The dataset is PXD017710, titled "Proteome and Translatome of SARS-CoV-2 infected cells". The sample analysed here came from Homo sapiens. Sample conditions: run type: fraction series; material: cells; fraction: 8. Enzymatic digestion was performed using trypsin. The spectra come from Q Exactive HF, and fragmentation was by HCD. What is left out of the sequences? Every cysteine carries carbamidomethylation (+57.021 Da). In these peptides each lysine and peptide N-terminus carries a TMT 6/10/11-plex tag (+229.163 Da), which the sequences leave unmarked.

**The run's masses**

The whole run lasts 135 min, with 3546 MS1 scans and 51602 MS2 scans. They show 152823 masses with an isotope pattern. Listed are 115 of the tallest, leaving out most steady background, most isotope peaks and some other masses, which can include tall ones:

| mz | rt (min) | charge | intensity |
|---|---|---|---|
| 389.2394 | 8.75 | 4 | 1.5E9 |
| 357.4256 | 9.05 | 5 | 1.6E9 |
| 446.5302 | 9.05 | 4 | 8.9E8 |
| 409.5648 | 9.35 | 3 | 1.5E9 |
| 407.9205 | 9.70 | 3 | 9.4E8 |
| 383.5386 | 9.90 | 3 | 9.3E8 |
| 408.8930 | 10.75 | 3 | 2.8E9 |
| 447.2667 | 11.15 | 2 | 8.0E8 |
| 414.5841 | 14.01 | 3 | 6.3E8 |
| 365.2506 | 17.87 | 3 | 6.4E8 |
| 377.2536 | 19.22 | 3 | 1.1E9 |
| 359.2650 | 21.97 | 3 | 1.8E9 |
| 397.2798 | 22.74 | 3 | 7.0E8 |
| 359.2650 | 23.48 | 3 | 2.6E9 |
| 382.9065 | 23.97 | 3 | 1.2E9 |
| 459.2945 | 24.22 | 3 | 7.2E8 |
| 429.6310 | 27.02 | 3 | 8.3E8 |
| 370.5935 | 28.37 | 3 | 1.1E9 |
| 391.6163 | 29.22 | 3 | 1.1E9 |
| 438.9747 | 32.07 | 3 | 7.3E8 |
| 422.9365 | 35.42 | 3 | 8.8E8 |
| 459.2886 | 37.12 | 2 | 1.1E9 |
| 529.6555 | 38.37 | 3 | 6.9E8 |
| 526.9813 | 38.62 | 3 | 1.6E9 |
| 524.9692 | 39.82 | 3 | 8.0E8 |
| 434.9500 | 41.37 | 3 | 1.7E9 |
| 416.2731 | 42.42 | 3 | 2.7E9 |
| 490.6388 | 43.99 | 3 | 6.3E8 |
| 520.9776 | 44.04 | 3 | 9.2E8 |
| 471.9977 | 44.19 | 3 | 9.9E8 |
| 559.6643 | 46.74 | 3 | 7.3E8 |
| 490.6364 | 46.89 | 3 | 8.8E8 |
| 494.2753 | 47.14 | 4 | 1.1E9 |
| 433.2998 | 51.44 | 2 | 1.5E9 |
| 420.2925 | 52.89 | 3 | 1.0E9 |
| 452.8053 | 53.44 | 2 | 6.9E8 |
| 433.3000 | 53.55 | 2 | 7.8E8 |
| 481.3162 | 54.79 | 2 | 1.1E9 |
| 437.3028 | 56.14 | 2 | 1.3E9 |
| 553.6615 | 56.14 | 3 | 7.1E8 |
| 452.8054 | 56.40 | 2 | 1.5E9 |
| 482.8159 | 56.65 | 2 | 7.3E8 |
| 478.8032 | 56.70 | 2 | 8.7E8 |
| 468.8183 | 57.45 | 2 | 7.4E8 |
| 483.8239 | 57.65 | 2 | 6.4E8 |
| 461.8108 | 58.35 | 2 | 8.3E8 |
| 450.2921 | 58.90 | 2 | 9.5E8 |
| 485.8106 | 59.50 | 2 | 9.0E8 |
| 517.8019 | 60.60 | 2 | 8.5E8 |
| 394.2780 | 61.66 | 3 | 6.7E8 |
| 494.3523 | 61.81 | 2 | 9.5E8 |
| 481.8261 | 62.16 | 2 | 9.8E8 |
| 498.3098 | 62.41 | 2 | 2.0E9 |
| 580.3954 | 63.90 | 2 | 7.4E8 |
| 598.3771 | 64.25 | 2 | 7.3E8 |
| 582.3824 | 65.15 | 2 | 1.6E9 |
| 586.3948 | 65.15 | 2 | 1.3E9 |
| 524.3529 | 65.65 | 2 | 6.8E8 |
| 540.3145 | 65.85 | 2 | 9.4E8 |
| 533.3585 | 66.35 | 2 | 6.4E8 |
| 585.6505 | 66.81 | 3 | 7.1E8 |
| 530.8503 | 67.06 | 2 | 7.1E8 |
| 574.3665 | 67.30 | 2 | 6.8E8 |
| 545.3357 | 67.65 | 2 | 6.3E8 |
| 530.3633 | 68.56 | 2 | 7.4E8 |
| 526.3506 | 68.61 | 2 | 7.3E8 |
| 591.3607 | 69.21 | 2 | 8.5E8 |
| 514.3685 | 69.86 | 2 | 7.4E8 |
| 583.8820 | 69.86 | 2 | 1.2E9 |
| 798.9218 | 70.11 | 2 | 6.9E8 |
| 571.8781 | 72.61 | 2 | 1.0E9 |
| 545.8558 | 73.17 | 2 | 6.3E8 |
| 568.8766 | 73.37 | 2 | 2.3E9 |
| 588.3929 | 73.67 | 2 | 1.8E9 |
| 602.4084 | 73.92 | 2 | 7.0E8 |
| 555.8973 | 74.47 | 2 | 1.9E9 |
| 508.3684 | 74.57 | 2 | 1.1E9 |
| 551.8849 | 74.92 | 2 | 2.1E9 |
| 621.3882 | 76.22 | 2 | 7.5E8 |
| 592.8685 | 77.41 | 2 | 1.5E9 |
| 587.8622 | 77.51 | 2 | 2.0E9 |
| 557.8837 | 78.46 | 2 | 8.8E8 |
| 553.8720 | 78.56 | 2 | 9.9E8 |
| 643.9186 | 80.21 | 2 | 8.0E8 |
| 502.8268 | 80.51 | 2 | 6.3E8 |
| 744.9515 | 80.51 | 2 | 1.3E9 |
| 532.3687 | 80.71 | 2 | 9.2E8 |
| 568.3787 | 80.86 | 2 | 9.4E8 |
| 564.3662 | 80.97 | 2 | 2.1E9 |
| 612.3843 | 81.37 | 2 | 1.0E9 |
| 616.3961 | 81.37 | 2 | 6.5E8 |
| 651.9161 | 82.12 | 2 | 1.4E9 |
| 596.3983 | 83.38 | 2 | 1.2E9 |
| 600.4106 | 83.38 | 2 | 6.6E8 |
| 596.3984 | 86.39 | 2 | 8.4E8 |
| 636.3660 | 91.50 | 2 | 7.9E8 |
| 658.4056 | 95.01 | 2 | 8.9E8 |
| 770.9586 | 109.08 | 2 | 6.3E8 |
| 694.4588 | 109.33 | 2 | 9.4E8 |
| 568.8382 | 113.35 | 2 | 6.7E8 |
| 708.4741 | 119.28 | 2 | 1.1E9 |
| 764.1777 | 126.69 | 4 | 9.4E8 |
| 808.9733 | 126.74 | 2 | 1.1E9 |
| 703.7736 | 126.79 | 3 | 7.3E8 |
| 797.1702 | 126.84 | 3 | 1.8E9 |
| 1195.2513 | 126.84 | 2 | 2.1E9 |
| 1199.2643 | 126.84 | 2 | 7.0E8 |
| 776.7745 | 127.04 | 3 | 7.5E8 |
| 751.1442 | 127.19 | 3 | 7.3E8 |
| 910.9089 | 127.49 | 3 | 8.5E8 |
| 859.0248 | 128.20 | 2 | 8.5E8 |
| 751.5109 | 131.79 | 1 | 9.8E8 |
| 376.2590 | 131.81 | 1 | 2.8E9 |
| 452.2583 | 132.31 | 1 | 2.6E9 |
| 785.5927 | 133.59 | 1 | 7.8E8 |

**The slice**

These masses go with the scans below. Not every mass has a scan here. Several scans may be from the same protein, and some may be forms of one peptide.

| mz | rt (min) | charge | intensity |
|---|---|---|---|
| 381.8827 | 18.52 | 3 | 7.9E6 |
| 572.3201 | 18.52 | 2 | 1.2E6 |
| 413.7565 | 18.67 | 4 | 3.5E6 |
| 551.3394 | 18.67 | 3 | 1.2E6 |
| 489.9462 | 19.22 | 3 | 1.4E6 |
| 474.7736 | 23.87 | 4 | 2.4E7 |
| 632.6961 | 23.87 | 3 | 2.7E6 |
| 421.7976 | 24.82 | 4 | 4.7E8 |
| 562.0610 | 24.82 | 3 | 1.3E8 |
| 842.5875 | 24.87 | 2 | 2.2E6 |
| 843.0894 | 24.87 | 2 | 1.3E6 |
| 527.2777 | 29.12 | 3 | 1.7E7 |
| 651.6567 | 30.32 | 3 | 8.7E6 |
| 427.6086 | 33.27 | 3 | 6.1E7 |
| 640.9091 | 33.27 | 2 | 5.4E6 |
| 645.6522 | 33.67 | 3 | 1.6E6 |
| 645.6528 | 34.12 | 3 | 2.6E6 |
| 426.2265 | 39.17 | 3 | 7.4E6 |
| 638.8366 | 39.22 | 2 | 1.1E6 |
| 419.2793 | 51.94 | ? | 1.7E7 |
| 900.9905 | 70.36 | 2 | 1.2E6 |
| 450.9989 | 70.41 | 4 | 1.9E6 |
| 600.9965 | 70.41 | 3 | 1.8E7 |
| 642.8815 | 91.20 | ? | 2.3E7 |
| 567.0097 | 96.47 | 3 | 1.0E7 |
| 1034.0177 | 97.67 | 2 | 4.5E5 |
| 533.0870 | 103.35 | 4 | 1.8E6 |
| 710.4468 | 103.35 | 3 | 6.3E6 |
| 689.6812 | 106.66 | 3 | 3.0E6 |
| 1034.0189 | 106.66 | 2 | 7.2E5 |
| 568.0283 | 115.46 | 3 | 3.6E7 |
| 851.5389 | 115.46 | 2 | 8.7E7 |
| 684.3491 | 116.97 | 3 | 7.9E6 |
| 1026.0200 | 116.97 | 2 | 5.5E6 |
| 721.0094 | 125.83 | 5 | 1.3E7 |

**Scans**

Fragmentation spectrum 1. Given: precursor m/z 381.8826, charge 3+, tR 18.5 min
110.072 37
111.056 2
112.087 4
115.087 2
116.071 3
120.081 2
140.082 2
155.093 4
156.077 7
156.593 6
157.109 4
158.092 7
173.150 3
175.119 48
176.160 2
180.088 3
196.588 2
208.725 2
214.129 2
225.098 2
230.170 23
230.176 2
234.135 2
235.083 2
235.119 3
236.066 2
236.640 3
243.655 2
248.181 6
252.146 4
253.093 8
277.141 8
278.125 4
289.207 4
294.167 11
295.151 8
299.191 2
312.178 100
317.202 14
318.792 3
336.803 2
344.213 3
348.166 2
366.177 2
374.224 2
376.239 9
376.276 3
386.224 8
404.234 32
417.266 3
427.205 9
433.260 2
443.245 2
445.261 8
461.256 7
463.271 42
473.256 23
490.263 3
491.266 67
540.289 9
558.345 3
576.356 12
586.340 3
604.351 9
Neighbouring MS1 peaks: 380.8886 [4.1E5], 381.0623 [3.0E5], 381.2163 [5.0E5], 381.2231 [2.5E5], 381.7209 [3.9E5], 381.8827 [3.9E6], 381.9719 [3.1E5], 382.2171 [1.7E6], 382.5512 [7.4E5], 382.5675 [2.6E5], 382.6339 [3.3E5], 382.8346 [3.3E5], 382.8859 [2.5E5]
First choice: SSSILDHR - 0.99
Marked peaks: immonium H = 110.07 | immonium R-NH3 = 112.09 | y2^2 = 156.59 | y1-H2O = 157.11 | y1-NH3 = 158.09 | y1 = 175.12 | int DH-CO = 225.10 | cleaved tag = 230.17 | int DH = 253.09 | a1 = 289.21 | y2-H2O = 294.17 | y2-NH3 = 295.15 | y2 = 312.18 | b1 = 317.20 | int LDH = 366.18 | a2 = 376.24 | b2-H2O = 386.22 | b2 = 404.23 | y3 = 427.21 | a3 = 463.27 | b3-H2O = 473.26 | b3 = 491.27 | y4 = 540.29 | a4 = 576.36 | b4-H2O = 586.34 | b4 = 604.35

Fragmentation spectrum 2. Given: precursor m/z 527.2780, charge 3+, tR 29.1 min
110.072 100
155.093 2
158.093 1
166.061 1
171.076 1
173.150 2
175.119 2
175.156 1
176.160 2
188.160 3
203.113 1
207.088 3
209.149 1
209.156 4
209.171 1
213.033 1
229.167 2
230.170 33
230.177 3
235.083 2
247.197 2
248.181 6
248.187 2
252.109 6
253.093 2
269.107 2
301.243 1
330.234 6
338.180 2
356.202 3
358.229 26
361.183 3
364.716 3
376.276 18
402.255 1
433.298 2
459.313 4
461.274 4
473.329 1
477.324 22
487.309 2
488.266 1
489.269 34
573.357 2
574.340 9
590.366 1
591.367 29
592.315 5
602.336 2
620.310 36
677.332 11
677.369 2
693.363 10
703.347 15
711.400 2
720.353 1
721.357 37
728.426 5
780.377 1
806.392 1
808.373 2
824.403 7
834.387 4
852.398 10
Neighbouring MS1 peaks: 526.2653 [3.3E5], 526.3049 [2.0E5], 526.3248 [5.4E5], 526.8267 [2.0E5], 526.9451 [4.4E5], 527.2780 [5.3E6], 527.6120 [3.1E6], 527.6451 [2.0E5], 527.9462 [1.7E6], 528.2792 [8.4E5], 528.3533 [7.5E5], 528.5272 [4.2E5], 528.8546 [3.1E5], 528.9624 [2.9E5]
First choice: QMMTMHNTK - 0.99
Marked peaks: immonium H = 110.07 | cleaved tag = 230.17 | int HN = 252.11 | int MH = 269.11 | a1 = 330.23 | y4-NH3^2 = 356.20 | b1 = 358.23 | y4^2 = 364.72 | y1 = 376.28 | y2-H2O = 459.31 | a2 = 461.27 | y2 = 477.32 | b2 = 489.27 | y3-H2O = 573.36 | y3-NH3 = 574.34 | y3 = 591.37 | a3 = 592.32 | b3 = 620.31 | a4 = 693.36 | b4-H2O = 703.35 | y4-NH3 = 711.40 | b4 = 721.36 | y4 = 728.43 | a5 = 824.40 | b5-H2O = 834.39 | b5 = 852.40

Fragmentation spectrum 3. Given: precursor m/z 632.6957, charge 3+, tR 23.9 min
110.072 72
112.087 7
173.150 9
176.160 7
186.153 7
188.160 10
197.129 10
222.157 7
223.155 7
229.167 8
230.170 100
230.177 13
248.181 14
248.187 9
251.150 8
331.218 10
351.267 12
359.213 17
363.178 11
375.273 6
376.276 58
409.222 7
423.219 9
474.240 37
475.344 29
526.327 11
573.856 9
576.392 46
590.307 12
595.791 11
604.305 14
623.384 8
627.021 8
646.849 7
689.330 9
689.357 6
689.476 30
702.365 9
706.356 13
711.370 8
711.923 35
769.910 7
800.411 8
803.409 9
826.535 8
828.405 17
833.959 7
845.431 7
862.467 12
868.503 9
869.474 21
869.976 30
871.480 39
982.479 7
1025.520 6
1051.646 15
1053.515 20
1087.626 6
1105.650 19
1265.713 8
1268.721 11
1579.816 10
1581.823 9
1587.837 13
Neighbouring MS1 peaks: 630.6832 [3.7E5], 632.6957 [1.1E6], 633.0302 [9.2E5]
First choice: EDSQRPGAHLTVK - 0.99
Marked peaks: immonium H = 110.07 | immonium R-NH3 = 112.09 | int HL-CO = 223.16 | cleaved tag = 230.17 | int HL = 251.15 | a1 = 331.22 | b1 = 359.21 | int PGAH = 363.18 | y1 = 376.28 | b5^2 = 423.22 | b2 = 474.24 | y2 = 475.34 | y8^2 = 526.33 | y3 = 576.39 | b9-NH3^2 = 595.79 | b9^2 = 604.31 | precursor-NH3^3 = 627.02 | b4 = 689.33 | y4 = 689.48 | b11-H2O^2 = 702.37 | b11^2 = 711.37 | y11^2 = 711.92 | y5 = 826.54 | b5-NH3 = 828.41 | b5 = 845.43 | b7-NH3 = 982.48 | y8 = 1051.65 | b8-NH3 = 1053.52

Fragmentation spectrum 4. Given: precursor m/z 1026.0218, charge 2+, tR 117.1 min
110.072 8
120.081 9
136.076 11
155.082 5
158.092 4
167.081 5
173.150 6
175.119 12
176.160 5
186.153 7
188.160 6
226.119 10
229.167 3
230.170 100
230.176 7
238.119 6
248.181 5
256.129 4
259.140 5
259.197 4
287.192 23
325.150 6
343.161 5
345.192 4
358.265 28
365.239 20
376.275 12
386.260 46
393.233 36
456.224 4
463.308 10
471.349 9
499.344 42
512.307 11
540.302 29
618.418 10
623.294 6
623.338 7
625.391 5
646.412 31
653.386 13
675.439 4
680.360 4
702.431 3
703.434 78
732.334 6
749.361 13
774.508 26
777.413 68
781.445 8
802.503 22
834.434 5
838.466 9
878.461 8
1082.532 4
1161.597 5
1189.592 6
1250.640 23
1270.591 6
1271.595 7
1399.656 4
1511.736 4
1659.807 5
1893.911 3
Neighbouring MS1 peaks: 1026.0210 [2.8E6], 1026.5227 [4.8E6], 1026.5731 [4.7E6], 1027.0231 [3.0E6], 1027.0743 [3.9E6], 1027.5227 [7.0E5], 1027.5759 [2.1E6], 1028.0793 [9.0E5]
First choice: YFLQGMGYIPSASMTR - 0.99
Marked peaks: immonium F = 120.08 | immonium Y = 136.08 | y1-NH3 = 158.09 | y1 = 175.12 | cleaved tag = 230.17 | int PSA-H2O = 238.12 | int PSA = 256.13 | y2-NH3 = 259.14 | int PSAS = 343.16 | a1 = 365.24 | b1 = 393.23 | a2 = 512.31 | b2 = 540.30 | a3 = 625.39 | b3 = 653.39 | y7-NH3 = 732.33 | y7 = 749.36 | b4 = 781.45 | b5 = 838.47 | y10 = 1082.53 | a8 = 1161.60 | b8 = 1189.59 | y12 = 1270.59 | y12 13C = 1271.60 | y14 = 1511.74
Further peaks fit a co-eluting peptide: GVLFGVPGAFTPGCSK, 2+, precursor 1026.57. Ions: y1 = 376.28 | b2 = 386.26 | y2 = 463.31 | b3 = 499.34 | y3 = 623.34 | b4 = 646.41 | y4 = 680.36 | b5 = 703.43 | y5 = 777.41 | b6 = 802.50 | y6 = 878.46 | y10 = 1250.64

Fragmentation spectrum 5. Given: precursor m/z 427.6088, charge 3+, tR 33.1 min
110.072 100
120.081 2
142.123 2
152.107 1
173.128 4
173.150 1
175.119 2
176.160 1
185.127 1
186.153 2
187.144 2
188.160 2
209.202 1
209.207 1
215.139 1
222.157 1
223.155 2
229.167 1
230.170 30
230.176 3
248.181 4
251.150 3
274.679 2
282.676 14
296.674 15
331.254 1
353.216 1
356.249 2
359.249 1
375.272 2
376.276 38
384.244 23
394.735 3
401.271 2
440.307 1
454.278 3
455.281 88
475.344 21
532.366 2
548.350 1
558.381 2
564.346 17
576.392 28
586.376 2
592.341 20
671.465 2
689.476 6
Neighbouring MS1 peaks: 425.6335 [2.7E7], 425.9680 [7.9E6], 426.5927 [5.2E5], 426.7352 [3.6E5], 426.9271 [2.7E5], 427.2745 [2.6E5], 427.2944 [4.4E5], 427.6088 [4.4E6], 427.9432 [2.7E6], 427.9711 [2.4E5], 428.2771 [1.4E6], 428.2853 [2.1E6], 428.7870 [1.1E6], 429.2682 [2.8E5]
Relative to scan 3, this peptide measures about 615.26 Da lighter. The peaks in common include scan 3's y1, y2, y3 and y4. Moved by the same mass, divided by the ion's charge: that scan's b9^2 to 296.67 (b4^2 here).
First choice: PGAHLTVK - 0.99
Marked peaks: immonium H = 110.07 | int LT-CO = 187.14 | int LT = 215.14 | int HL-CO = 223.16 | cleaved tag = 230.17 | int HL = 251.15 | b4^2 = 296.67 | b5^2 = 353.22 | a2 = 356.25 | y1-NH3 = 359.25 | y1 = 376.28 | b2 = 384.24 | b6-H2O^2 = 394.74 | b3 = 455.28 | y2 = 475.34 | y3-H2O = 558.38 | a4 = 564.35 | y3 = 576.39 | b4 = 592.34 | y4-H2O = 671.47 | y4 = 689.48

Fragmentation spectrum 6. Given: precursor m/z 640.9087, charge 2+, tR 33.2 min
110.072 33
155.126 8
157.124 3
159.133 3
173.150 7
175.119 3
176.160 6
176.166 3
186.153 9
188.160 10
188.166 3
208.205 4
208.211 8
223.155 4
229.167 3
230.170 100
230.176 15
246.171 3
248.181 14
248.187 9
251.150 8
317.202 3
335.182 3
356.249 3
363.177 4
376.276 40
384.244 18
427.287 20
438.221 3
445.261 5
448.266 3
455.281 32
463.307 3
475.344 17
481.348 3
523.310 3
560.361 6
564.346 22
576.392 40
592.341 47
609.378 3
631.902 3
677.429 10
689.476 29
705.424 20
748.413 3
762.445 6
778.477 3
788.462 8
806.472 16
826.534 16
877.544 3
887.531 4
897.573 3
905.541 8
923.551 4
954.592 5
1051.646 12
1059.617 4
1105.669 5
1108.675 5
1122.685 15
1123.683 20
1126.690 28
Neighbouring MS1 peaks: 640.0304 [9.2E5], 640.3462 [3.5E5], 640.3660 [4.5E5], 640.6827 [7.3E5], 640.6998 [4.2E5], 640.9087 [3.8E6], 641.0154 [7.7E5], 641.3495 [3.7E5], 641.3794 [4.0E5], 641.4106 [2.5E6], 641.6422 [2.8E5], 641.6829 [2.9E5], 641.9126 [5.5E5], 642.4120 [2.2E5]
Same neutral mass as scan 5, in a different charge state and at about the same time. Recurring here: scan 5's b2, b3, b4, y1, y2, y3 and y4.
First choice: PGAHLTVK - 0.99
Marked peaks: immonium H = 110.07 | int HL-CO = 223.16 | cleaved tag = 230.17 | int HL = 251.15 | a2 = 356.25 | y1 = 376.28 | b2 = 384.24 | a3 = 427.29 | b3 = 455.28 | y2 = 475.34 | a4 = 564.35 | y3 = 576.39 | b4 = 592.34 | precursor-H2O^2 = 631.90 | a5 = 677.43 | y4 = 689.48 | b5 = 705.42 | a6 = 778.48 | b6-H2O = 788.46 | b6 = 806.47 | y5 = 826.53 | a7 = 877.54 | b7-H2O = 887.53 | y6 = 897.57 | b7 = 905.54 | y7 = 954.59

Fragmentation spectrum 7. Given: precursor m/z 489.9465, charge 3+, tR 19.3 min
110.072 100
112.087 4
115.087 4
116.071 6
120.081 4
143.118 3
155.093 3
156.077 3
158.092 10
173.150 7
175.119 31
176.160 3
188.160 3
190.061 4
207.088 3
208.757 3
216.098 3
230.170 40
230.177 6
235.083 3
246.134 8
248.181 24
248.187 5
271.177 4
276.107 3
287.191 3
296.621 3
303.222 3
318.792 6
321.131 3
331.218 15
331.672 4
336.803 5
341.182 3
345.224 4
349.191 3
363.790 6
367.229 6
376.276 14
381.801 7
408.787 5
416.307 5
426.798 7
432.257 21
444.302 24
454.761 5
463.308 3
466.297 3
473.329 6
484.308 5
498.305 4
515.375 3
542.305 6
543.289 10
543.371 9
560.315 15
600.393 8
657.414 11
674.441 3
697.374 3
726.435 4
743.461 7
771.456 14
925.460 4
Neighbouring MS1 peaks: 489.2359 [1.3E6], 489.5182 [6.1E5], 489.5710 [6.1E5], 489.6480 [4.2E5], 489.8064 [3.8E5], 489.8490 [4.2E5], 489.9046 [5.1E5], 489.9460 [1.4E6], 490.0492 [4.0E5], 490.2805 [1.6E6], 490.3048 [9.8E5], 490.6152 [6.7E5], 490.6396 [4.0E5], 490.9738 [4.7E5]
First choice: TLVGGNHQSGIR - 0.99
Marked peaks: immonium H = 110.07 | immonium R-NH3 = 112.09 | y1-NH3 = 158.09 | y1 = 175.12 | int QS = 216.10 | cleaved tag = 230.17 | y2-NH3 = 271.18 | a1 = 303.22 | b1 = 331.22 | y3 = 345.22 | y6^2 = 349.19 | a2 = 416.31 | y4 = 432.26 | b2 = 444.30 | b7^2 = 454.76 | a3 = 515.38 | y5-H2O = 542.31 | y5-NH3 = 543.29 | b3 = 543.37 | y5 = 560.32 | b4 = 600.39 | b5 = 657.41 | y6 = 697.37 | a6 = 743.46 | b6 = 771.46 | y9 = 925.46

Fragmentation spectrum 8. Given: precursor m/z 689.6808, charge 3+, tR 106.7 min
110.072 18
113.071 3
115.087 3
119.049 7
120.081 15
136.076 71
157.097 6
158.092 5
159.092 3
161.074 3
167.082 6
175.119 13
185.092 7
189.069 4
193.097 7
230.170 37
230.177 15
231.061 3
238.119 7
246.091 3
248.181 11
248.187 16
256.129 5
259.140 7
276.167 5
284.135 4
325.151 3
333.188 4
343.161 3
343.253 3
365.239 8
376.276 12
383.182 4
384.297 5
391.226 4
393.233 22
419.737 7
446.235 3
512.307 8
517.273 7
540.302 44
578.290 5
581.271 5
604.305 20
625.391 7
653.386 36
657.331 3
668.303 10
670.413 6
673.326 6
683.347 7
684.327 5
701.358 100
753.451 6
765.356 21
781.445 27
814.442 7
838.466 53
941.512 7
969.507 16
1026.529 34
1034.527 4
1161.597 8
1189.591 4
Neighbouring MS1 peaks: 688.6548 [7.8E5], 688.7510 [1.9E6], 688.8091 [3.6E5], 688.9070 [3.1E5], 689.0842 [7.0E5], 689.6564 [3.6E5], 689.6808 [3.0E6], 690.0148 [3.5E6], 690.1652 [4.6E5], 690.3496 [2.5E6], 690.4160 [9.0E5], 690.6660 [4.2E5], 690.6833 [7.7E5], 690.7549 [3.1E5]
Relative to scan 4, the neutral mass is about 15.99 Da heavier. Shared peaks include scan 4's b1, b2, b3, b4, b5, b8 and y1. Shifted by that mass: scan 4's y7 to 765.36.
First choice: YFLQGMGYIPSASM(ox)TR - 0.99
Marked peaks: immonium F = 120.08 | immonium Y = 136.08 | int PS-CO = 157.10 | y1-NH3 = 158.09 | int GM-CO = 161.07 | int PS-H2O = 167.08 | y1 = 175.12 | int PS = 185.09 | int GM = 189.07 | cleaved tag = 230.17 | int PSA-H2O = 238.12 | int GMG = 246.09 | int PSA = 256.13 | y2-NH3 = 259.14 | y2 = 276.17 | int PSAS = 343.16 | a1 = 365.24 | y7^2 = 383.18 | b1 = 393.23 | y4-CH4SO = 446.24 | a2 = 512.31 | y5-CH4SO = 517.27 | b2 = 540.30 | y5 = 581.27 | y6-CH4SO = 604.31 | a3 = 625.39 | b3 = 653.39 | y6 = 668.30 | y7-CH4SO = 701.36 | a4 = 753.45 | y7 = 765.36 | b4 = 781.45 | y8-CH4SO = 814.44 | b5 = 838.47 | a6 = 941.51 | b6 = 969.51 | b7 = 1026.53 | y10-CH4SO = 1034.53 | a8 = 1161.60 | b8 = 1189.59

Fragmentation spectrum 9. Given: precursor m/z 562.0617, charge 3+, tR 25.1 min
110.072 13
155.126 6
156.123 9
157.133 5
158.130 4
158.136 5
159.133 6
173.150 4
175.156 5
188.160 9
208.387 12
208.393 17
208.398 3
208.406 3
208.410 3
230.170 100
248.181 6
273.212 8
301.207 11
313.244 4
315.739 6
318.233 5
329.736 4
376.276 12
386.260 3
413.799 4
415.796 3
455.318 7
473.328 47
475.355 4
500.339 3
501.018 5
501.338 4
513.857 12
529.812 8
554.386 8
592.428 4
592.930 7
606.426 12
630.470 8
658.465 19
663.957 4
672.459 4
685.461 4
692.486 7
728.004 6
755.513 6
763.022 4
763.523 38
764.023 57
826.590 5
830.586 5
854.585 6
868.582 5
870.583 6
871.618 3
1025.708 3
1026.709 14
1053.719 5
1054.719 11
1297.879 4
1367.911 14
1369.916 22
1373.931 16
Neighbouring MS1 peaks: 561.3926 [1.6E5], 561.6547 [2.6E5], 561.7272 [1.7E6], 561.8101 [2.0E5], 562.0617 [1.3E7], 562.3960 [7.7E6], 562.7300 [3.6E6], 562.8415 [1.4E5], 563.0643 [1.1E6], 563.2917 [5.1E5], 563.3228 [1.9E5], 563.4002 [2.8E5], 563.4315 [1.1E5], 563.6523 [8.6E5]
First choice: AKPVKPK - 0.99
Marked peaks: cleaved tag = 230.17 | a1 = 273.21 | b1 = 301.21 | b2^2 = 329.74 | y1 = 376.28 | y3^2 = 415.80 | y2-H2O = 455.32 | y2 = 473.33 | y5^2 = 513.86 | int KPV = 554.39 | b5^2 = 606.43 | a2 = 630.47 | b2 = 658.47 | y6^2 = 692.49 | b3 = 755.51 | a4 = 826.59 | y3 = 830.59 | b4 = 854.59 | y5 = 1026.71

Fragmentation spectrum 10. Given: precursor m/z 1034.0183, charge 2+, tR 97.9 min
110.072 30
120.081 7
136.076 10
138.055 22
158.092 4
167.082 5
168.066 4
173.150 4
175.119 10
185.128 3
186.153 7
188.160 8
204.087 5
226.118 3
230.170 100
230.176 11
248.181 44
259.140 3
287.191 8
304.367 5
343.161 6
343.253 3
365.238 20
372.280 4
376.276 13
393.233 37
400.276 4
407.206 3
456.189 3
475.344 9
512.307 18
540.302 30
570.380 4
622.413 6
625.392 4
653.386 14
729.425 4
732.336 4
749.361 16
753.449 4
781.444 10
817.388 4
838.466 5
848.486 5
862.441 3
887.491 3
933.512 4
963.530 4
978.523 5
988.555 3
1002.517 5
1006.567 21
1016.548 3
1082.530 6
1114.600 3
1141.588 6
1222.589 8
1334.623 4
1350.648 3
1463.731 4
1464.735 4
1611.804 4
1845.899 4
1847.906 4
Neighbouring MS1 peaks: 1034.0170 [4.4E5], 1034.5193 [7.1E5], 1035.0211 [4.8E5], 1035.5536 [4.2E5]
The same neutral mass as scan 8, at another charge, but 9 min earlier. A modification may sit on another residue here, which would move the fragments between the two sites. Shared peaks include that scan's b1, b2, b3, b4, b5 and y1.
First choice: YFLQGM(ox)GYIPSASMTR - 0.99
Marked peaks: immonium F = 120.08 | immonium Y = 136.08 | y1-NH3 = 158.09 | y1 = 175.12 | cleaved tag = 230.17 | y2-NH3 = 259.14 | int PSAS = 343.16 | a1 = 365.24 | b1 = 393.23 | y3 = 407.21 | a2 = 512.31 | b2 = 540.30 | a3 = 625.39 | b3 = 653.39 | y7-NH3 = 732.34 | y7 = 749.36 | a4 = 753.45 | b4 = 781.44 | b5 = 838.47 | y8 = 862.44 | b7-CH4SO = 978.52 | y10 = 1082.53 | b8-CH4SO = 1141.59 | y12-CH4SO = 1222.59 | y13-CH4SO = 1350.65 | y14-CH4SO = 1463.73 | y14-CH4SO 13C = 1464.74

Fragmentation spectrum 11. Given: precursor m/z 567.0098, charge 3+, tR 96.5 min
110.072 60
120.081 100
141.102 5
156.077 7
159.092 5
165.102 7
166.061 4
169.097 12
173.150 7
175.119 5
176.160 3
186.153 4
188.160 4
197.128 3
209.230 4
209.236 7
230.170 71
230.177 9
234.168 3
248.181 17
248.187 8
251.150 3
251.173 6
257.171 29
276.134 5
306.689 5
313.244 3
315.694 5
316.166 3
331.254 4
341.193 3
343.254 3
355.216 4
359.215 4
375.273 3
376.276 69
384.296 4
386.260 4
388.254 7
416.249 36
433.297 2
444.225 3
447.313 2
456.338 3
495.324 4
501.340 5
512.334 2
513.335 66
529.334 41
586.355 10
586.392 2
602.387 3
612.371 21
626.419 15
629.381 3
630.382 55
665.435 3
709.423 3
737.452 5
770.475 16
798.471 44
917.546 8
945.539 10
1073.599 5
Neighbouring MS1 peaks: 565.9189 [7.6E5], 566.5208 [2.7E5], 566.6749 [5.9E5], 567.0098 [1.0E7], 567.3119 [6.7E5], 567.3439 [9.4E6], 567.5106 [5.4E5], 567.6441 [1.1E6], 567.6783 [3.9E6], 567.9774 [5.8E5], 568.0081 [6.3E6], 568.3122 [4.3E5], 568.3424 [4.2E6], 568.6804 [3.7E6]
First choice: WITPAFQIHK - 0.99
Marked peaks: immonium H = 110.07 | immonium F = 120.08 | int PA-CO = 141.10 | immonium W = 159.09 | int PA = 169.10 | cleaved tag = 230.17 | int IH = 251.15 | y2^2 = 257.17 | int FQ = 276.13 | int PAF = 316.17 | y1 = 376.28 | a1 = 388.25 | b1 = 416.25 | int PAFQ = 444.23 | y2-H2O = 495.32 | a2 = 501.34 | y2 = 513.34 | b2 = 529.33 | a3 = 602.39 | b3-H2O = 612.37 | y3 = 626.42 | b3 = 630.38 | b4-H2O = 709.42 | y4-NH3 = 737.45 | a5 = 770.48 | b5 = 798.47 | a6 = 917.55 | b6 = 945.54 | b7 = 1073.60

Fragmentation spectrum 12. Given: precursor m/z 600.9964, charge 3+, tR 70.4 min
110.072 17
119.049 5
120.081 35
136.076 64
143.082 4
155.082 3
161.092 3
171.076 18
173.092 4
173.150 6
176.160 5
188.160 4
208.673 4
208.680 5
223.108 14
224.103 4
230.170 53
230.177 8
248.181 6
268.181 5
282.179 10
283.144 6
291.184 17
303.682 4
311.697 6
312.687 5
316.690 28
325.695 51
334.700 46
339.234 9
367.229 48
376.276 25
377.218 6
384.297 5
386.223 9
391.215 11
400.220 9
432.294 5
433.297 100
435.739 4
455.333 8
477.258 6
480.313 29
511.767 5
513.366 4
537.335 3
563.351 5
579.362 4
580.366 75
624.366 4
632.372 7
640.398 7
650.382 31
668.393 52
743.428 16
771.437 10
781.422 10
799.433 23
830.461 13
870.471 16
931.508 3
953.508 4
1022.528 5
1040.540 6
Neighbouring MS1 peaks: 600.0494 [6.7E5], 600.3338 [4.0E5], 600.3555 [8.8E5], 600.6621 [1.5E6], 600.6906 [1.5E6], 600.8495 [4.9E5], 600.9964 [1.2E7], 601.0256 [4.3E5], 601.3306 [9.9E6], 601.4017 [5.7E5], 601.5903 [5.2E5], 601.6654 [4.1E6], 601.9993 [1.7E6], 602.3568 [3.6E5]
First choice: HLTSMATSYFGK - 0.99
Marked peaks: immonium H = 110.07 | immonium F = 120.08 | immonium Y = 136.08 | int AT-H2O = 155.08 | int AT = 173.09 | cleaved tag = 230.17 | b3-H2O^2 = 282.18 | b3^2 = 291.18 | b4-H2O^2 = 325.70 | b4^2 = 334.70 | a1 = 339.23 | b1 = 367.23 | y1 = 376.28 | b5-H2O^2 = 391.22 | b5^2 = 400.22 | y2 = 433.30 | b6^2 = 435.74 | b7-H2O^2 = 477.26 | b2 = 480.31 | b3-H2O = 563.35 | y3 = 580.37 | a4 = 640.40 | b4-H2O = 650.38 | b4 = 668.39 | y4 = 743.43 | a5 = 771.44 | b5-H2O = 781.42 | b5 = 799.43 | y5 = 830.46 | b6 = 870.47 | y6 = 931.51 | b7-H2O = 953.51 | b8-H2O = 1040.54

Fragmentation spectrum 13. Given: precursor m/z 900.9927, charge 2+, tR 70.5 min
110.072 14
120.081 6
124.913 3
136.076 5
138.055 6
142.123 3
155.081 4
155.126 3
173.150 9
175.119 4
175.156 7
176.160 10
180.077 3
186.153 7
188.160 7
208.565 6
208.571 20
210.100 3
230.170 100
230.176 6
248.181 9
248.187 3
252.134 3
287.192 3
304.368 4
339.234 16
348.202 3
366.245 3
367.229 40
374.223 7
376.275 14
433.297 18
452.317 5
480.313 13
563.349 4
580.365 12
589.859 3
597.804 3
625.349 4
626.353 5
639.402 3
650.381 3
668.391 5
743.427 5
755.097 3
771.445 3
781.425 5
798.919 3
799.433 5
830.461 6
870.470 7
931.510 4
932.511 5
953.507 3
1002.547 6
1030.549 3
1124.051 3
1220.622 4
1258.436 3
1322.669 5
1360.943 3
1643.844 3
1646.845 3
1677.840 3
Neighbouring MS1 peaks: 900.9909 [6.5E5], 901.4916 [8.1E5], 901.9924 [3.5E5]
The same neutral mass as scan 12, in a different charge state and at about the same time. The peaks in common include that scan's b5, b6, y1, y2, y3, y4, y5 and y6.
First choice: HLTSMATSYFGK - 0.99
Marked peaks: immonium H = 110.07 | immonium F = 120.08 | immonium Y = 136.08 | cleaved tag = 230.17 | a1 = 339.23 | b1 = 367.23 | y1 = 376.28 | y2 = 433.30 | a2 = 452.32 | b2 = 480.31 | b3-H2O = 563.35 | y3 = 580.37 | b4-H2O = 650.38 | b4 = 668.39 | y4 = 743.43 | b5-H2O = 781.43 | b5 = 799.43 | y5 = 830.46 | b6 = 870.47 | y6 = 931.51 | y6 13C = 932.51 | b7-H2O = 953.51 | y7 = 1002.55 | y9 = 1220.62

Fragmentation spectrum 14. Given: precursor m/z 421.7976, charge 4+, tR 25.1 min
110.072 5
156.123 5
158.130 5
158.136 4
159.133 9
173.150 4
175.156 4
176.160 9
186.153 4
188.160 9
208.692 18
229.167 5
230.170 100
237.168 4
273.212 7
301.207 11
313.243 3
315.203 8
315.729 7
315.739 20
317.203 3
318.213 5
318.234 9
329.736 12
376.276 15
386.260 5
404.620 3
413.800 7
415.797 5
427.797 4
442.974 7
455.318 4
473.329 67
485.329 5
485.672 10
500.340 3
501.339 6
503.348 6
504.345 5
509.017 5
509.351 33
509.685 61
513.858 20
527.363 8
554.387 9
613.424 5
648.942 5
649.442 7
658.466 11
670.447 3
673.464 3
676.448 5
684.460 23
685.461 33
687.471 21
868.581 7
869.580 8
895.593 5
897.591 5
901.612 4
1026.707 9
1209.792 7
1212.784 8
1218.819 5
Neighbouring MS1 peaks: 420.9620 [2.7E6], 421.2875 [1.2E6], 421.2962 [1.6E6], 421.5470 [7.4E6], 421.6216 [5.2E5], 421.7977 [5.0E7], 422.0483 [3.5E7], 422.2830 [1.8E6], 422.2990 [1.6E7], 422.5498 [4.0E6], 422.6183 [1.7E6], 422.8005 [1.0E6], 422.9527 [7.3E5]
Same neutral mass as scan 9, at another charge and at about the same time. Shared peaks include that scan's b1, b2, b2^2, y1, y2, y3^2, y5 and y5^2.
First choice: AKPVKPK - 0.99
Marked peaks: cleaved tag = 230.17 | y2^2 = 237.17 | a1 = 273.21 | b1 = 301.21 | b2^2 = 329.74 | y1 = 376.28 | b5^3 = 404.62 | y3^2 = 415.80 | b4^2 = 427.80 | y2-H2O = 455.32 | y2 = 473.33 | y5^2 = 513.86 | int KPV = 554.39 | b2 = 658.47 | y5 = 1026.71

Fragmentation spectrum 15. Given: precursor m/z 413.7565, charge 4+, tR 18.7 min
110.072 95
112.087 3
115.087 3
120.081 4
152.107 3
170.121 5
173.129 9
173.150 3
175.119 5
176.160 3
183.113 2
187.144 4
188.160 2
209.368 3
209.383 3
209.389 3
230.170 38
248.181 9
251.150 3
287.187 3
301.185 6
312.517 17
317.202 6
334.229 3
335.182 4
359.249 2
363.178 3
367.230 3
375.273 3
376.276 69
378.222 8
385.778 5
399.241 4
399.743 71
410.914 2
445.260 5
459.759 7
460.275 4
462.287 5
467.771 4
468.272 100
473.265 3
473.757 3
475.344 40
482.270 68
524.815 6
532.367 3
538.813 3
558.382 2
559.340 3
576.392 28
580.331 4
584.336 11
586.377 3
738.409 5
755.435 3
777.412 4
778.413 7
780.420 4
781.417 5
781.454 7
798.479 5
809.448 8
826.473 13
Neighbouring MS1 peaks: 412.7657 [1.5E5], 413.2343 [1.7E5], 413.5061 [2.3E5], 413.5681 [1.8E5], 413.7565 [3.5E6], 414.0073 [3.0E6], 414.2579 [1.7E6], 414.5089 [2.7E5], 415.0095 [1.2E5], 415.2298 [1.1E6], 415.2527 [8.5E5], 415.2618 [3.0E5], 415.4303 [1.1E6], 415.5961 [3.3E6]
Against scan 3, this peptide measures about 244.07 Da lighter. The peaks in common include scan 3's y1, y2 and y3. Moved by the same mass, divided by the ion's charge: scan 3's b4 to 445.26 (b2 here), b5^2 to 301.19 (b3^2 here), b9^2 to 482.27 (b7^2 here).
First choice: SQRPGAHLTVK - 0.99
Marked peaks: immonium H = 110.07 | immonium R-NH3 = 112.09 | cleaved tag = 230.17 | int HL = 251.15 | b3^2 = 301.19 | b1 = 317.20 | y1-NH3 = 359.25 | int PGAH = 363.18 | y1 = 376.28 | b5^2 = 378.22 | b2 = 445.26 | b7-H2O^2 = 473.27 | b7-NH3^2 = 473.76 | y2 = 475.34 | b7^2 = 482.27 | b8^2 = 538.81 | y3-H2O = 558.38 | y3 = 576.39 | b9-H2O^2 = 580.33 | b3-NH3 = 584.34 | b5-NH3 = 738.41 | b5 = 755.44 | a6 = 798.48 | b6-NH3 = 809.45 | b6 = 826.47

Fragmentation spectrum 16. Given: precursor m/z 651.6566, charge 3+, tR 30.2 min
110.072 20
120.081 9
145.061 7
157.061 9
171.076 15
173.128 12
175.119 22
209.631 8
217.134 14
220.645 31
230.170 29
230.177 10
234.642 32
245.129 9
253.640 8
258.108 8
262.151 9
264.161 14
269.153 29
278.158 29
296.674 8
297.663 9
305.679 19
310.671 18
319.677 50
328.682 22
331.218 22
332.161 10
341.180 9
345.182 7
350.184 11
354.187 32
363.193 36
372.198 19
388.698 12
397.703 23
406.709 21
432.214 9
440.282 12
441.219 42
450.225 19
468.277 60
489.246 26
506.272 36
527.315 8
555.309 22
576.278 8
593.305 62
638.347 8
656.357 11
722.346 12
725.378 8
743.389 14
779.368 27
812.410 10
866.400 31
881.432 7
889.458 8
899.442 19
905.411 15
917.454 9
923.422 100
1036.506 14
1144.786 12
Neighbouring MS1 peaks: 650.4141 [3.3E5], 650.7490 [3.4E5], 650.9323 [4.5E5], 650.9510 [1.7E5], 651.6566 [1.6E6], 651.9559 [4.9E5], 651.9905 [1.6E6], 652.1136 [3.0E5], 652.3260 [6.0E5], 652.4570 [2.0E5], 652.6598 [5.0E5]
First choice: THSTSSSLGSGESPFSR - 0.99
Marked peaks: immonium H = 110.07 | immonium F = 120.08 | int GS = 145.06 | y1 = 175.12 | int PF-CO = 217.13 | cleaved tag = 230.17 | b2^2 = 234.64 | int PF = 245.13 | y4^2 = 253.64 | y2 = 262.15 | b3-H2O^2 = 269.15 | b3^2 = 278.16 | b4-H2O^2 = 319.68 | b4^2 = 328.68 | b1 = 331.22 | int SPF = 332.16 | b5-H2O^2 = 363.19 | b5^2 = 372.20 | b6-H2O^2 = 406.71 | a2 = 440.28 | b7-H2O^2 = 450.23 | b2 = 468.28 | y4-NH3 = 489.25 | y4 = 506.27 | a3 = 527.32 | b3 = 555.31 | y5-NH3 = 576.28 | y5 = 593.31 | b4-H2O = 638.35 | b4 = 656.36 | y6 = 722.35 | b5-H2O = 725.38 | b5 = 743.39 | y7 = 779.37 | b6-H2O = 812.41 | y8 = 866.40 | a7 = 889.46 | b7-H2O = 899.44 | y9-H2O = 905.41 | b7 = 917.45 | y9 = 923.42 | y10 = 1036.51

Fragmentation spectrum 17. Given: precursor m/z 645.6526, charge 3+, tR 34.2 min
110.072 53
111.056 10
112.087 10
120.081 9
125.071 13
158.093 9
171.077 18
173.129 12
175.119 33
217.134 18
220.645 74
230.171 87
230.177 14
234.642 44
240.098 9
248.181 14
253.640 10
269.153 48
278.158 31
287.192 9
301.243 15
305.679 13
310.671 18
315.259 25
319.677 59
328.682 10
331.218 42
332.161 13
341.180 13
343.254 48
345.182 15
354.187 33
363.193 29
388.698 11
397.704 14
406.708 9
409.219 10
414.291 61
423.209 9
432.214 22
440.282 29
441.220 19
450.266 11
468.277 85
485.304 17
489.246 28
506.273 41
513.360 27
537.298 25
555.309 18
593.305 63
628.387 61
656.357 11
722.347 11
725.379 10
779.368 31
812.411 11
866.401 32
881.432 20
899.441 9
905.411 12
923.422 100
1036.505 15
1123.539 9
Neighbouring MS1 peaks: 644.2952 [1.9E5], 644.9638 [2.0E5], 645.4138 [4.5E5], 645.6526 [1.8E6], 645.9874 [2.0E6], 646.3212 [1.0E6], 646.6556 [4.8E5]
Compared with scan 16, the neutral mass is about 18.01 Da lighter. The peaks in common include scan 16's y4, y4^2, y5, y6, y7, y8, y9 and y10. Moved by the same mass, divided by the ion's charge: scan 16's b5 to 725.38, b5^2 to 363.19, b7 to 899.44.
First choice: THSTS(-h2o)SSLGSGESPFSR - 0.75 or THSTSS(-h2o)SLGSGESPFSR - 0.10
Same sequence; the site is what is uncertain.
Marked peaks for the leading candidate: immonium H = 110.07 | immonium R-NH3 = 112.09 | immonium F = 120.08 | y1-NH3 = 158.09 | int TS(-h2o) = 171.08 | y1 = 175.12 | cleaved tag = 230.17 | b2^2 = 234.64 | y4^2 = 253.64 | b3-H2O^2 = 269.15 | b3^2 = 278.16 | b4-H2O^2 = 319.68 | b4^2 = 328.68 | b1 = 331.22 | int SPF = 332.16 | b5-H2O^2 = 354.19 | b5^2 = 363.19 | b6-H2O^2 = 397.70 | b6^2 = 406.71 | y3 = 409.22 | a2 = 440.28 | b7-H2O^2 = 441.22 | b2-H2O = 450.27 | b2 = 468.28 | y4-NH3 = 489.25 | y4 = 506.27 | b3-H2O = 537.30 | b3 = 555.31 | y5 = 593.31 | b4 = 656.36 | y6 = 722.35 | b5 = 725.38 | y7 = 779.37 | b6 = 812.41 | y8 = 866.40 | b7-H2O = 881.43 | b7 = 899.44 | y9-H2O = 905.41 | y9 = 923.42 | y10 = 1036.51 | y11 = 1123.54

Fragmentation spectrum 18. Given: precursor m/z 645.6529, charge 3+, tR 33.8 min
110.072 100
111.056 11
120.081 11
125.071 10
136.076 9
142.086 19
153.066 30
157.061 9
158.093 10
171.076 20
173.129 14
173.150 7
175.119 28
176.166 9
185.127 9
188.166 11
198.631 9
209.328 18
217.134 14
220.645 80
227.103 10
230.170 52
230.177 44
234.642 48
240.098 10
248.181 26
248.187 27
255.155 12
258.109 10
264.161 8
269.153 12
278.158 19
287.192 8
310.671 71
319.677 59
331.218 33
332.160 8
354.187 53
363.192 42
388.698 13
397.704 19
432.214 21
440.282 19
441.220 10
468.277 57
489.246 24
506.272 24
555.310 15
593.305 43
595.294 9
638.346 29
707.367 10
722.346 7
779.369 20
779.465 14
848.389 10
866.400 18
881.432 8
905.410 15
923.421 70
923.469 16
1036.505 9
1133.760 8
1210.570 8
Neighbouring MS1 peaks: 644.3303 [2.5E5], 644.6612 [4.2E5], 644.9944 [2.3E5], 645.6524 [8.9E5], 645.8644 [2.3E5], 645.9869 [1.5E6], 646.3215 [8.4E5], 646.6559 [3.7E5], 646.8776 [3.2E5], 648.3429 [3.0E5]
Against scan 16, this peptide measures about 18.01 Da lighter. Recurring here: that scan's y1, y4, y5, y6, y7, y8, y9 and y10. Shifted by that mass, divided by the ion's charge: that scan's b4 to 638.35, b4^2 to 319.68, b5^2 to 363.19.
First choice: THST(-h2o)SSSLGSGESPFSR - 0.60 or THSTS(-h2o)SSLGSGESPFSR - 0.25
Same sequence; the site is what is uncertain.
Marked peaks for the leading candidate: immonium H = 110.07 | immonium F = 120.08 | int ST(-h2o)-H2O = 153.07 | y1-NH3 = 158.09 | int ST(-h2o) = 171.08 | y1 = 175.12 | cleaved tag = 230.17 | b2^2 = 234.64 | int ST(-h2o)S-H2O = 240.10 | int ST(-h2o)S = 258.11 | b3-H2O^2 = 269.15 | b3^2 = 278.16 | b4-H2O^2 = 310.67 | b4^2 = 319.68 | b1 = 331.22 | int SPF = 332.16 | b5-H2O^2 = 354.19 | b5^2 = 363.19 | b6-H2O^2 = 397.70 | a2 = 440.28 | b7-H2O^2 = 441.22 | b2 = 468.28 | y4-NH3 = 489.25 | y4 = 506.27 | b3 = 555.31 | y5 = 593.31 | b4 = 638.35 | b5-H2O = 707.37 | y6 = 722.35 | y7 = 779.37 | y8-H2O = 848.39 | y8 = 866.40 | b7-H2O = 881.43 | y9-H2O = 905.41 | y9 = 923.42 | y10 = 1036.51 | y12 = 1210.57

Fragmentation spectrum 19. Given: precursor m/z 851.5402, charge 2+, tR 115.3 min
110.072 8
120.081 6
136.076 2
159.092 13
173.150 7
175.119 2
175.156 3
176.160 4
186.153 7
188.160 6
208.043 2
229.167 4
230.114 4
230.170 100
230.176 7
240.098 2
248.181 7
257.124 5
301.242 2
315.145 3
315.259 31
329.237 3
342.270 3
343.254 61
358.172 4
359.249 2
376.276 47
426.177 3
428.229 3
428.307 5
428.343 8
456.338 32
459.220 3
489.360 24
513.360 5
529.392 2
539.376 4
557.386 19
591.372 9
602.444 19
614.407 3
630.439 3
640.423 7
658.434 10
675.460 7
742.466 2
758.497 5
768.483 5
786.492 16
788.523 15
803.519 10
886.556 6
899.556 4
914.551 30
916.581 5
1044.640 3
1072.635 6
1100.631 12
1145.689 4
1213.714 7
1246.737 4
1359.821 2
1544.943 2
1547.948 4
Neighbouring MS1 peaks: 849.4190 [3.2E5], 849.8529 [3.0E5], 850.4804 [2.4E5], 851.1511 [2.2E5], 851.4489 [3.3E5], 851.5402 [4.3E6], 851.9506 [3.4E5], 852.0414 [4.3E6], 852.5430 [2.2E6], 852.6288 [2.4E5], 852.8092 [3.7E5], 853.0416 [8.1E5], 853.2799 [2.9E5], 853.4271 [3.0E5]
First choice: LITTQQWLIK - 0.99
Marked peaks: immonium W = 159.09 | int TQ = 230.11 | cleaved tag = 230.17 | int QQ = 257.12 | int QW = 315.15 | a1 = 315.26 | b1 = 343.25 | int TQQ = 358.17 | y1-NH3 = 359.25 | y1 = 376.28 | int QWL = 428.23 | a2 = 428.34 | b2 = 456.34 | int TTQQ = 459.22 | y2 = 489.36 | a3 = 529.39 | b3-H2O = 539.38 | b3 = 557.39 | y3 = 602.44 | a4 = 630.44 | b4-H2O = 640.42 | b4 = 658.43 | a5 = 758.50 | b5-H2O = 768.48 | b5 = 786.49 | y4 = 788.52 | a6 = 886.56 | y5-NH3 = 899.56 | b6 = 914.55 | y5 = 916.58 | y6 = 1044.64 | a7 = 1072.64 | b7 = 1100.63 | y7 = 1145.69 | b8 = 1213.71 | y8 = 1246.74 | y9 = 1359.82

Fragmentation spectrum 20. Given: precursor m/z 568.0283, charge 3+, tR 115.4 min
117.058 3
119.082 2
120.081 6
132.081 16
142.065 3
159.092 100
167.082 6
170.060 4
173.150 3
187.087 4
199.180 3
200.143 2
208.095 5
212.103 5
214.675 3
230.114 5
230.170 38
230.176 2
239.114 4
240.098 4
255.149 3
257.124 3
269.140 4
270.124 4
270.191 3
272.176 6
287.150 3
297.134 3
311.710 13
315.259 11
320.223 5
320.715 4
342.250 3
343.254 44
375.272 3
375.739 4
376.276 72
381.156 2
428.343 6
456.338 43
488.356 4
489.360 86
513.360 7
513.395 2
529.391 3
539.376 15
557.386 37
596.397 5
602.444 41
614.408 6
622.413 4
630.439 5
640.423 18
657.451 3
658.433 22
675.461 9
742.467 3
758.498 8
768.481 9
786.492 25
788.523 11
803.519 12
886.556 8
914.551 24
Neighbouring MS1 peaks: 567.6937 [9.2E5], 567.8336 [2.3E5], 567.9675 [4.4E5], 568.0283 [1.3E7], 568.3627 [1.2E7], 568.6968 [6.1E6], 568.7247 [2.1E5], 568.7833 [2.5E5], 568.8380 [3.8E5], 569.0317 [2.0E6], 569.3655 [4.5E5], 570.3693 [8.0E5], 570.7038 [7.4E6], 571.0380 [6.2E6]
Same neutral mass as scan 19, at another charge and at about the same time. The peaks in common include scan 19's b3, b4, b5, b6, y1, y2, y3 and y4.
First choice: LITTQQWLIK - 0.99
Marked peaks: immonium W = 159.09 | int TQ-H2O = 212.10 | int TQ = 230.11 | cleaved tag = 230.17 | int QQ = 257.12 | a1 = 315.26 | b1 = 343.25 | y1 = 376.28 | a2 = 428.34 | b2 = 456.34 | y2 = 489.36 | a3 = 529.39 | b3-H2O = 539.38 | b3 = 557.39 | y3 = 602.44 | a4 = 630.44 | b4-H2O = 640.42 | b4 = 658.43 | a5 = 758.50 | b5-H2O = 768.48 | b5 = 786.49 | y4 = 788.52 | a6 = 886.56 | b6 = 914.55

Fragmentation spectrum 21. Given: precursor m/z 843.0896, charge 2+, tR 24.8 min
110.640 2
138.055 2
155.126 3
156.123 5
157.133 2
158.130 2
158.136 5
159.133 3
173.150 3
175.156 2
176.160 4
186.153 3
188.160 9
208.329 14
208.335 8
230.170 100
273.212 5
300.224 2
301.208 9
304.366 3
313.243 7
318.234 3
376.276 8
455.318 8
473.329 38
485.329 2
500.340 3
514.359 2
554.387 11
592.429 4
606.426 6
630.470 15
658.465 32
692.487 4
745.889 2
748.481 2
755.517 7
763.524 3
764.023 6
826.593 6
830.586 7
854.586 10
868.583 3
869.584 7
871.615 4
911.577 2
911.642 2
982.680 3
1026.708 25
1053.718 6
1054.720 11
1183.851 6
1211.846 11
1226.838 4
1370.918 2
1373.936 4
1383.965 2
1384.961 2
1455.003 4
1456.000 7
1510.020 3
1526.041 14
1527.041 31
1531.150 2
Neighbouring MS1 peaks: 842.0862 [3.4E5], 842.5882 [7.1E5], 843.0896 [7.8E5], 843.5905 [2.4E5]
First choice: AKPVKPK with an M+1 precursor - 0.99
Marked peaks: cleaved tag = 230.17 | a1 = 273.21 | b1 = 301.21 | y1 = 376.28 | y2-H2O = 455.32 | y2 = 473.33 | int KPV = 554.39 | b5^2 = 606.43 | a2 = 630.47 | b2 = 658.47 | y6^2 = 692.49 | b3 = 755.52 | a4 = 826.59 | y3 = 830.59 | b4 = 854.59 | y4-H2O = 911.64 | y5 = 1026.71 | a5 = 1183.85 | b5 = 1211.85 | y6 = 1383.97 | y6 13C = 1384.96

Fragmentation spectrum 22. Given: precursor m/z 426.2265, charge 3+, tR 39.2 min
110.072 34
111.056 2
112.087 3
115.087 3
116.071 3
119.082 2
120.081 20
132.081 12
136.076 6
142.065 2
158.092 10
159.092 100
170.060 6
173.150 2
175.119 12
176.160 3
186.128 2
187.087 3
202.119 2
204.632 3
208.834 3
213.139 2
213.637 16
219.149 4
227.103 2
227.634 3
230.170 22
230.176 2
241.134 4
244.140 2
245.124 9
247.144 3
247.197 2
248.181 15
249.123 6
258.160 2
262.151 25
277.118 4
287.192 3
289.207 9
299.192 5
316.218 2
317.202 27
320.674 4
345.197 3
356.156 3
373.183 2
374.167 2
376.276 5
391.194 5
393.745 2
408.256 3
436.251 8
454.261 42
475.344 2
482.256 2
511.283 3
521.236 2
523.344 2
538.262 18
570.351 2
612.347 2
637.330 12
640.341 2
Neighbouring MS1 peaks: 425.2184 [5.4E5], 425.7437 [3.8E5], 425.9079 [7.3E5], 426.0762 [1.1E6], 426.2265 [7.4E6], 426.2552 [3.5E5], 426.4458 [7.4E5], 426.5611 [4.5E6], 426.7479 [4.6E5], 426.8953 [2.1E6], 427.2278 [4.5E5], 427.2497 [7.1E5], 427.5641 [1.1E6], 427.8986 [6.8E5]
First choice: SHWVFESR - 0.99
Marked peaks: immonium H = 110.07 | immonium R-NH3 = 112.09 | immonium F = 120.08 | y1-NH3 = 158.09 | immonium W = 159.09 | y1 = 175.12 | int VF-CO = 219.15 | b2^2 = 227.63 | cleaved tag = 230.17 | y2-H2O = 244.14 | y2-NH3 = 245.12 | int VF = 247.14 | int FE-CO = 249.12 | y2 = 262.15 | int FE = 277.12 | a1 = 289.21 | b1 = 317.20 | b3^2 = 320.67 | y3-H2O = 373.18 | y3-NH3 = 374.17 | y3 = 391.19 | b2-H2O = 436.25 | b2 = 454.26 | y4-NH3 = 521.24 | y4 = 538.26 | a3 = 612.35 | y5 = 637.33 | b3 = 640.34

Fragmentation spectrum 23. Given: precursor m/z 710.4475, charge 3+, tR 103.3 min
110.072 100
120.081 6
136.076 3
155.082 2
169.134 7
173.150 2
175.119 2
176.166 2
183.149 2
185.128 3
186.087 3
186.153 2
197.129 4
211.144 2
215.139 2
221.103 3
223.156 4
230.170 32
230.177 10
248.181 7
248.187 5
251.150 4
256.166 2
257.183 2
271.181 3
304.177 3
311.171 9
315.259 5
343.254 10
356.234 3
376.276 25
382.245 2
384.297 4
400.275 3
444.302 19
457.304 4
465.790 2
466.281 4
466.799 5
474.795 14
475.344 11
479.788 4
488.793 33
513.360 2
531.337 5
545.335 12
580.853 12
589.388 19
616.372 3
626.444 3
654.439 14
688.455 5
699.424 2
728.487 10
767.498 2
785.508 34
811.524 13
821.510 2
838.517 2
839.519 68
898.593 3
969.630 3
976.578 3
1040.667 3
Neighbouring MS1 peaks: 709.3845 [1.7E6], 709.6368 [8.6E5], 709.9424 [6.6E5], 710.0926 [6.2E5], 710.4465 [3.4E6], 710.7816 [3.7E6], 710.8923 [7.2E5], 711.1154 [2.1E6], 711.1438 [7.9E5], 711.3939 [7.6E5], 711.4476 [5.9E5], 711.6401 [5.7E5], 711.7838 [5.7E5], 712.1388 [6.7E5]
First choice: LTPLGQHLAALPVNVK - 0.99
Marked peaks: immonium H = 110.07 | int PV-CO = 169.13 | int PL-CO = 183.15 | int LA = 185.13 | int GQ = 186.09 | int PV = 197.13 | int PL = 211.14 | int HL-CO = 223.16 | cleaved tag = 230.17 | int HL = 251.15 | int LAA = 256.17 | int PVN = 311.17 | a1 = 315.26 | b1 = 343.25 | y1 = 376.28 | b2 = 444.30 | y2 = 475.34 | b7-H2O^2 = 479.79 | b7^2 = 488.79 | a3 = 513.36 | b8^2 = 545.34 | b9^2 = 580.85 | y3 = 589.39 | b10^2 = 616.37 | a4 = 626.44 | b4 = 654.44 | y4 = 688.46 | y5 = 785.51 | a6 = 811.52 | b6-H2O = 821.51 | b6 = 839.52 | y6 = 898.59 | y7 = 969.63 | b7 = 976.58 | y8 = 1040.67

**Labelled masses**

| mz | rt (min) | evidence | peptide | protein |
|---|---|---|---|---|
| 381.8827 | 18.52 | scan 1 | SSSILDHR | DUSP12 |
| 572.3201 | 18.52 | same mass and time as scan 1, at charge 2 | SSSILDHR | DUSP12 |
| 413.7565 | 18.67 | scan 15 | SQRPGAHLTVK | HNRNPA1 (or a close relative) |
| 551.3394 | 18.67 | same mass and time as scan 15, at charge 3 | SQRPGAHLTVK | HNRNPA1 (or a close relative) |
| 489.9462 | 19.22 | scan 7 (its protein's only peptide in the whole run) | TLVGGNHQSGIR | FBH1 (rests on one peptide) |
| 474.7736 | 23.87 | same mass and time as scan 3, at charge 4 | EDSQRPGAHLTVK | HNRNPA1 (or a close relative) |
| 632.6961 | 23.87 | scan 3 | EDSQRPGAHLTVK | HNRNPA1 (or a close relative) |
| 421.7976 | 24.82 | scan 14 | AKPVKPK | H1-0 |
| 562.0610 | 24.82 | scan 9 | AKPVKPK | H1-0 |
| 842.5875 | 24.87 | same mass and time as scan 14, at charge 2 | AKPVKPK | H1-0 |
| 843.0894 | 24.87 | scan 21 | AKPVKPK with an M+1 precursor | H1-0 |
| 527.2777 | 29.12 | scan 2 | QMMTMHNTK | MT-ATP6 |
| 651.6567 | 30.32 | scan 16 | THSTSSSLGSGESPFSR | NDRG3 |
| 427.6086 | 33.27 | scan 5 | PGAHLTVK | HNRNPA1 (or a close relative) |
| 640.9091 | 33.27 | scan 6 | PGAHLTVK | HNRNPA1 (or a close relative) |
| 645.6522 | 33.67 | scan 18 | THST(-h2o)SSSLGSGESPFSR (site uncertain) | NDRG3 |
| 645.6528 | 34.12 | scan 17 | THSTS(-h2o)SSLGSGESPFSR (site uncertain) | NDRG3 |
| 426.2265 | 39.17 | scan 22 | SHWVFESR | TVP23B (or a close relative) |
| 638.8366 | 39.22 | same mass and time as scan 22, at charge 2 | SHWVFESR | TVP23B (or a close relative) |
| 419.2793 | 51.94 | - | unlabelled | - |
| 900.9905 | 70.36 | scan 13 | HLTSMATSYFGK | TVP23B (or a close relative) |
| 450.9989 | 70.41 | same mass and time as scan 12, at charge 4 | HLTSMATSYFGK | TVP23B (or a close relative) |
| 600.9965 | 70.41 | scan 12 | HLTSMATSYFGK | TVP23B (or a close relative) |
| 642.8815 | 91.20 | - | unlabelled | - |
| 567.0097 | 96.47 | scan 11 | WITPAFQIHK | DUSP12 |
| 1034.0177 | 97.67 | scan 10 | YFLQGM(ox)GYIPSASMTR | NDRG3 |
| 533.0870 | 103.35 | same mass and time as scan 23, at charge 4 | LTPLGQHLAALPVNVK | DHX29 |
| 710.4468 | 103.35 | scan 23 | LTPLGQHLAALPVNVK | DHX29 |
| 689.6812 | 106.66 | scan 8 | YFLQGMGYIPSASM(ox)TR | NDRG3 |
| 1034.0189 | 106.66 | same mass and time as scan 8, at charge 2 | YFLQGMGYIPSASM(ox)TR | NDRG3 |
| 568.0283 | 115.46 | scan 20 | LITTQQWLIK | MT-ATP6 |
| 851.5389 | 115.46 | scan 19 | LITTQQWLIK | MT-ATP6 |
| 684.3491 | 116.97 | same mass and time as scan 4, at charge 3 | YFLQGMGYIPSASMTR | NDRG3 |
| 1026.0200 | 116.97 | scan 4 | YFLQGMGYIPSASMTR | NDRG3 |
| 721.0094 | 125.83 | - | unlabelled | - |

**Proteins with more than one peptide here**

- Scans 1 and 11: 2 peptides of Dual specificity protein phosphatase 12 (DUSP12, Q9UNI6). These scans cover residues 231-238 and 312-321 of its 340 residues.
- Scans 2, 19 and 20: 2 peptides of ATP synthase F(0) complex subunit a (MT-ATP6, P00846). These scans cover residues 42-51 and 56-64 of its 226 residues.
- Scans 3, 5, 6 and 15: 3 peptides of Heterogeneous nuclear ribonucleoprotein A1 (HNRNPA1, P09651). These scans cover residues 93-105 of its 372 residues. Each could also come from a close relative.
- Scans 4, 8, 10, 16, 17 and 18: 2 peptides of Protein NDRG3 (NDRG3, Q9UGV2). These scans cover residues 308-323 and 329-345 of its 375 residues.
- Scans 12, 13 and 22: 2 peptides of Golgi apparatus membrane protein TVP23 homolog B (TVP23B, Q9NYZ1). These scans cover residues 102-109 and 181-192 of its 205 residues. Each could also come from a close relative.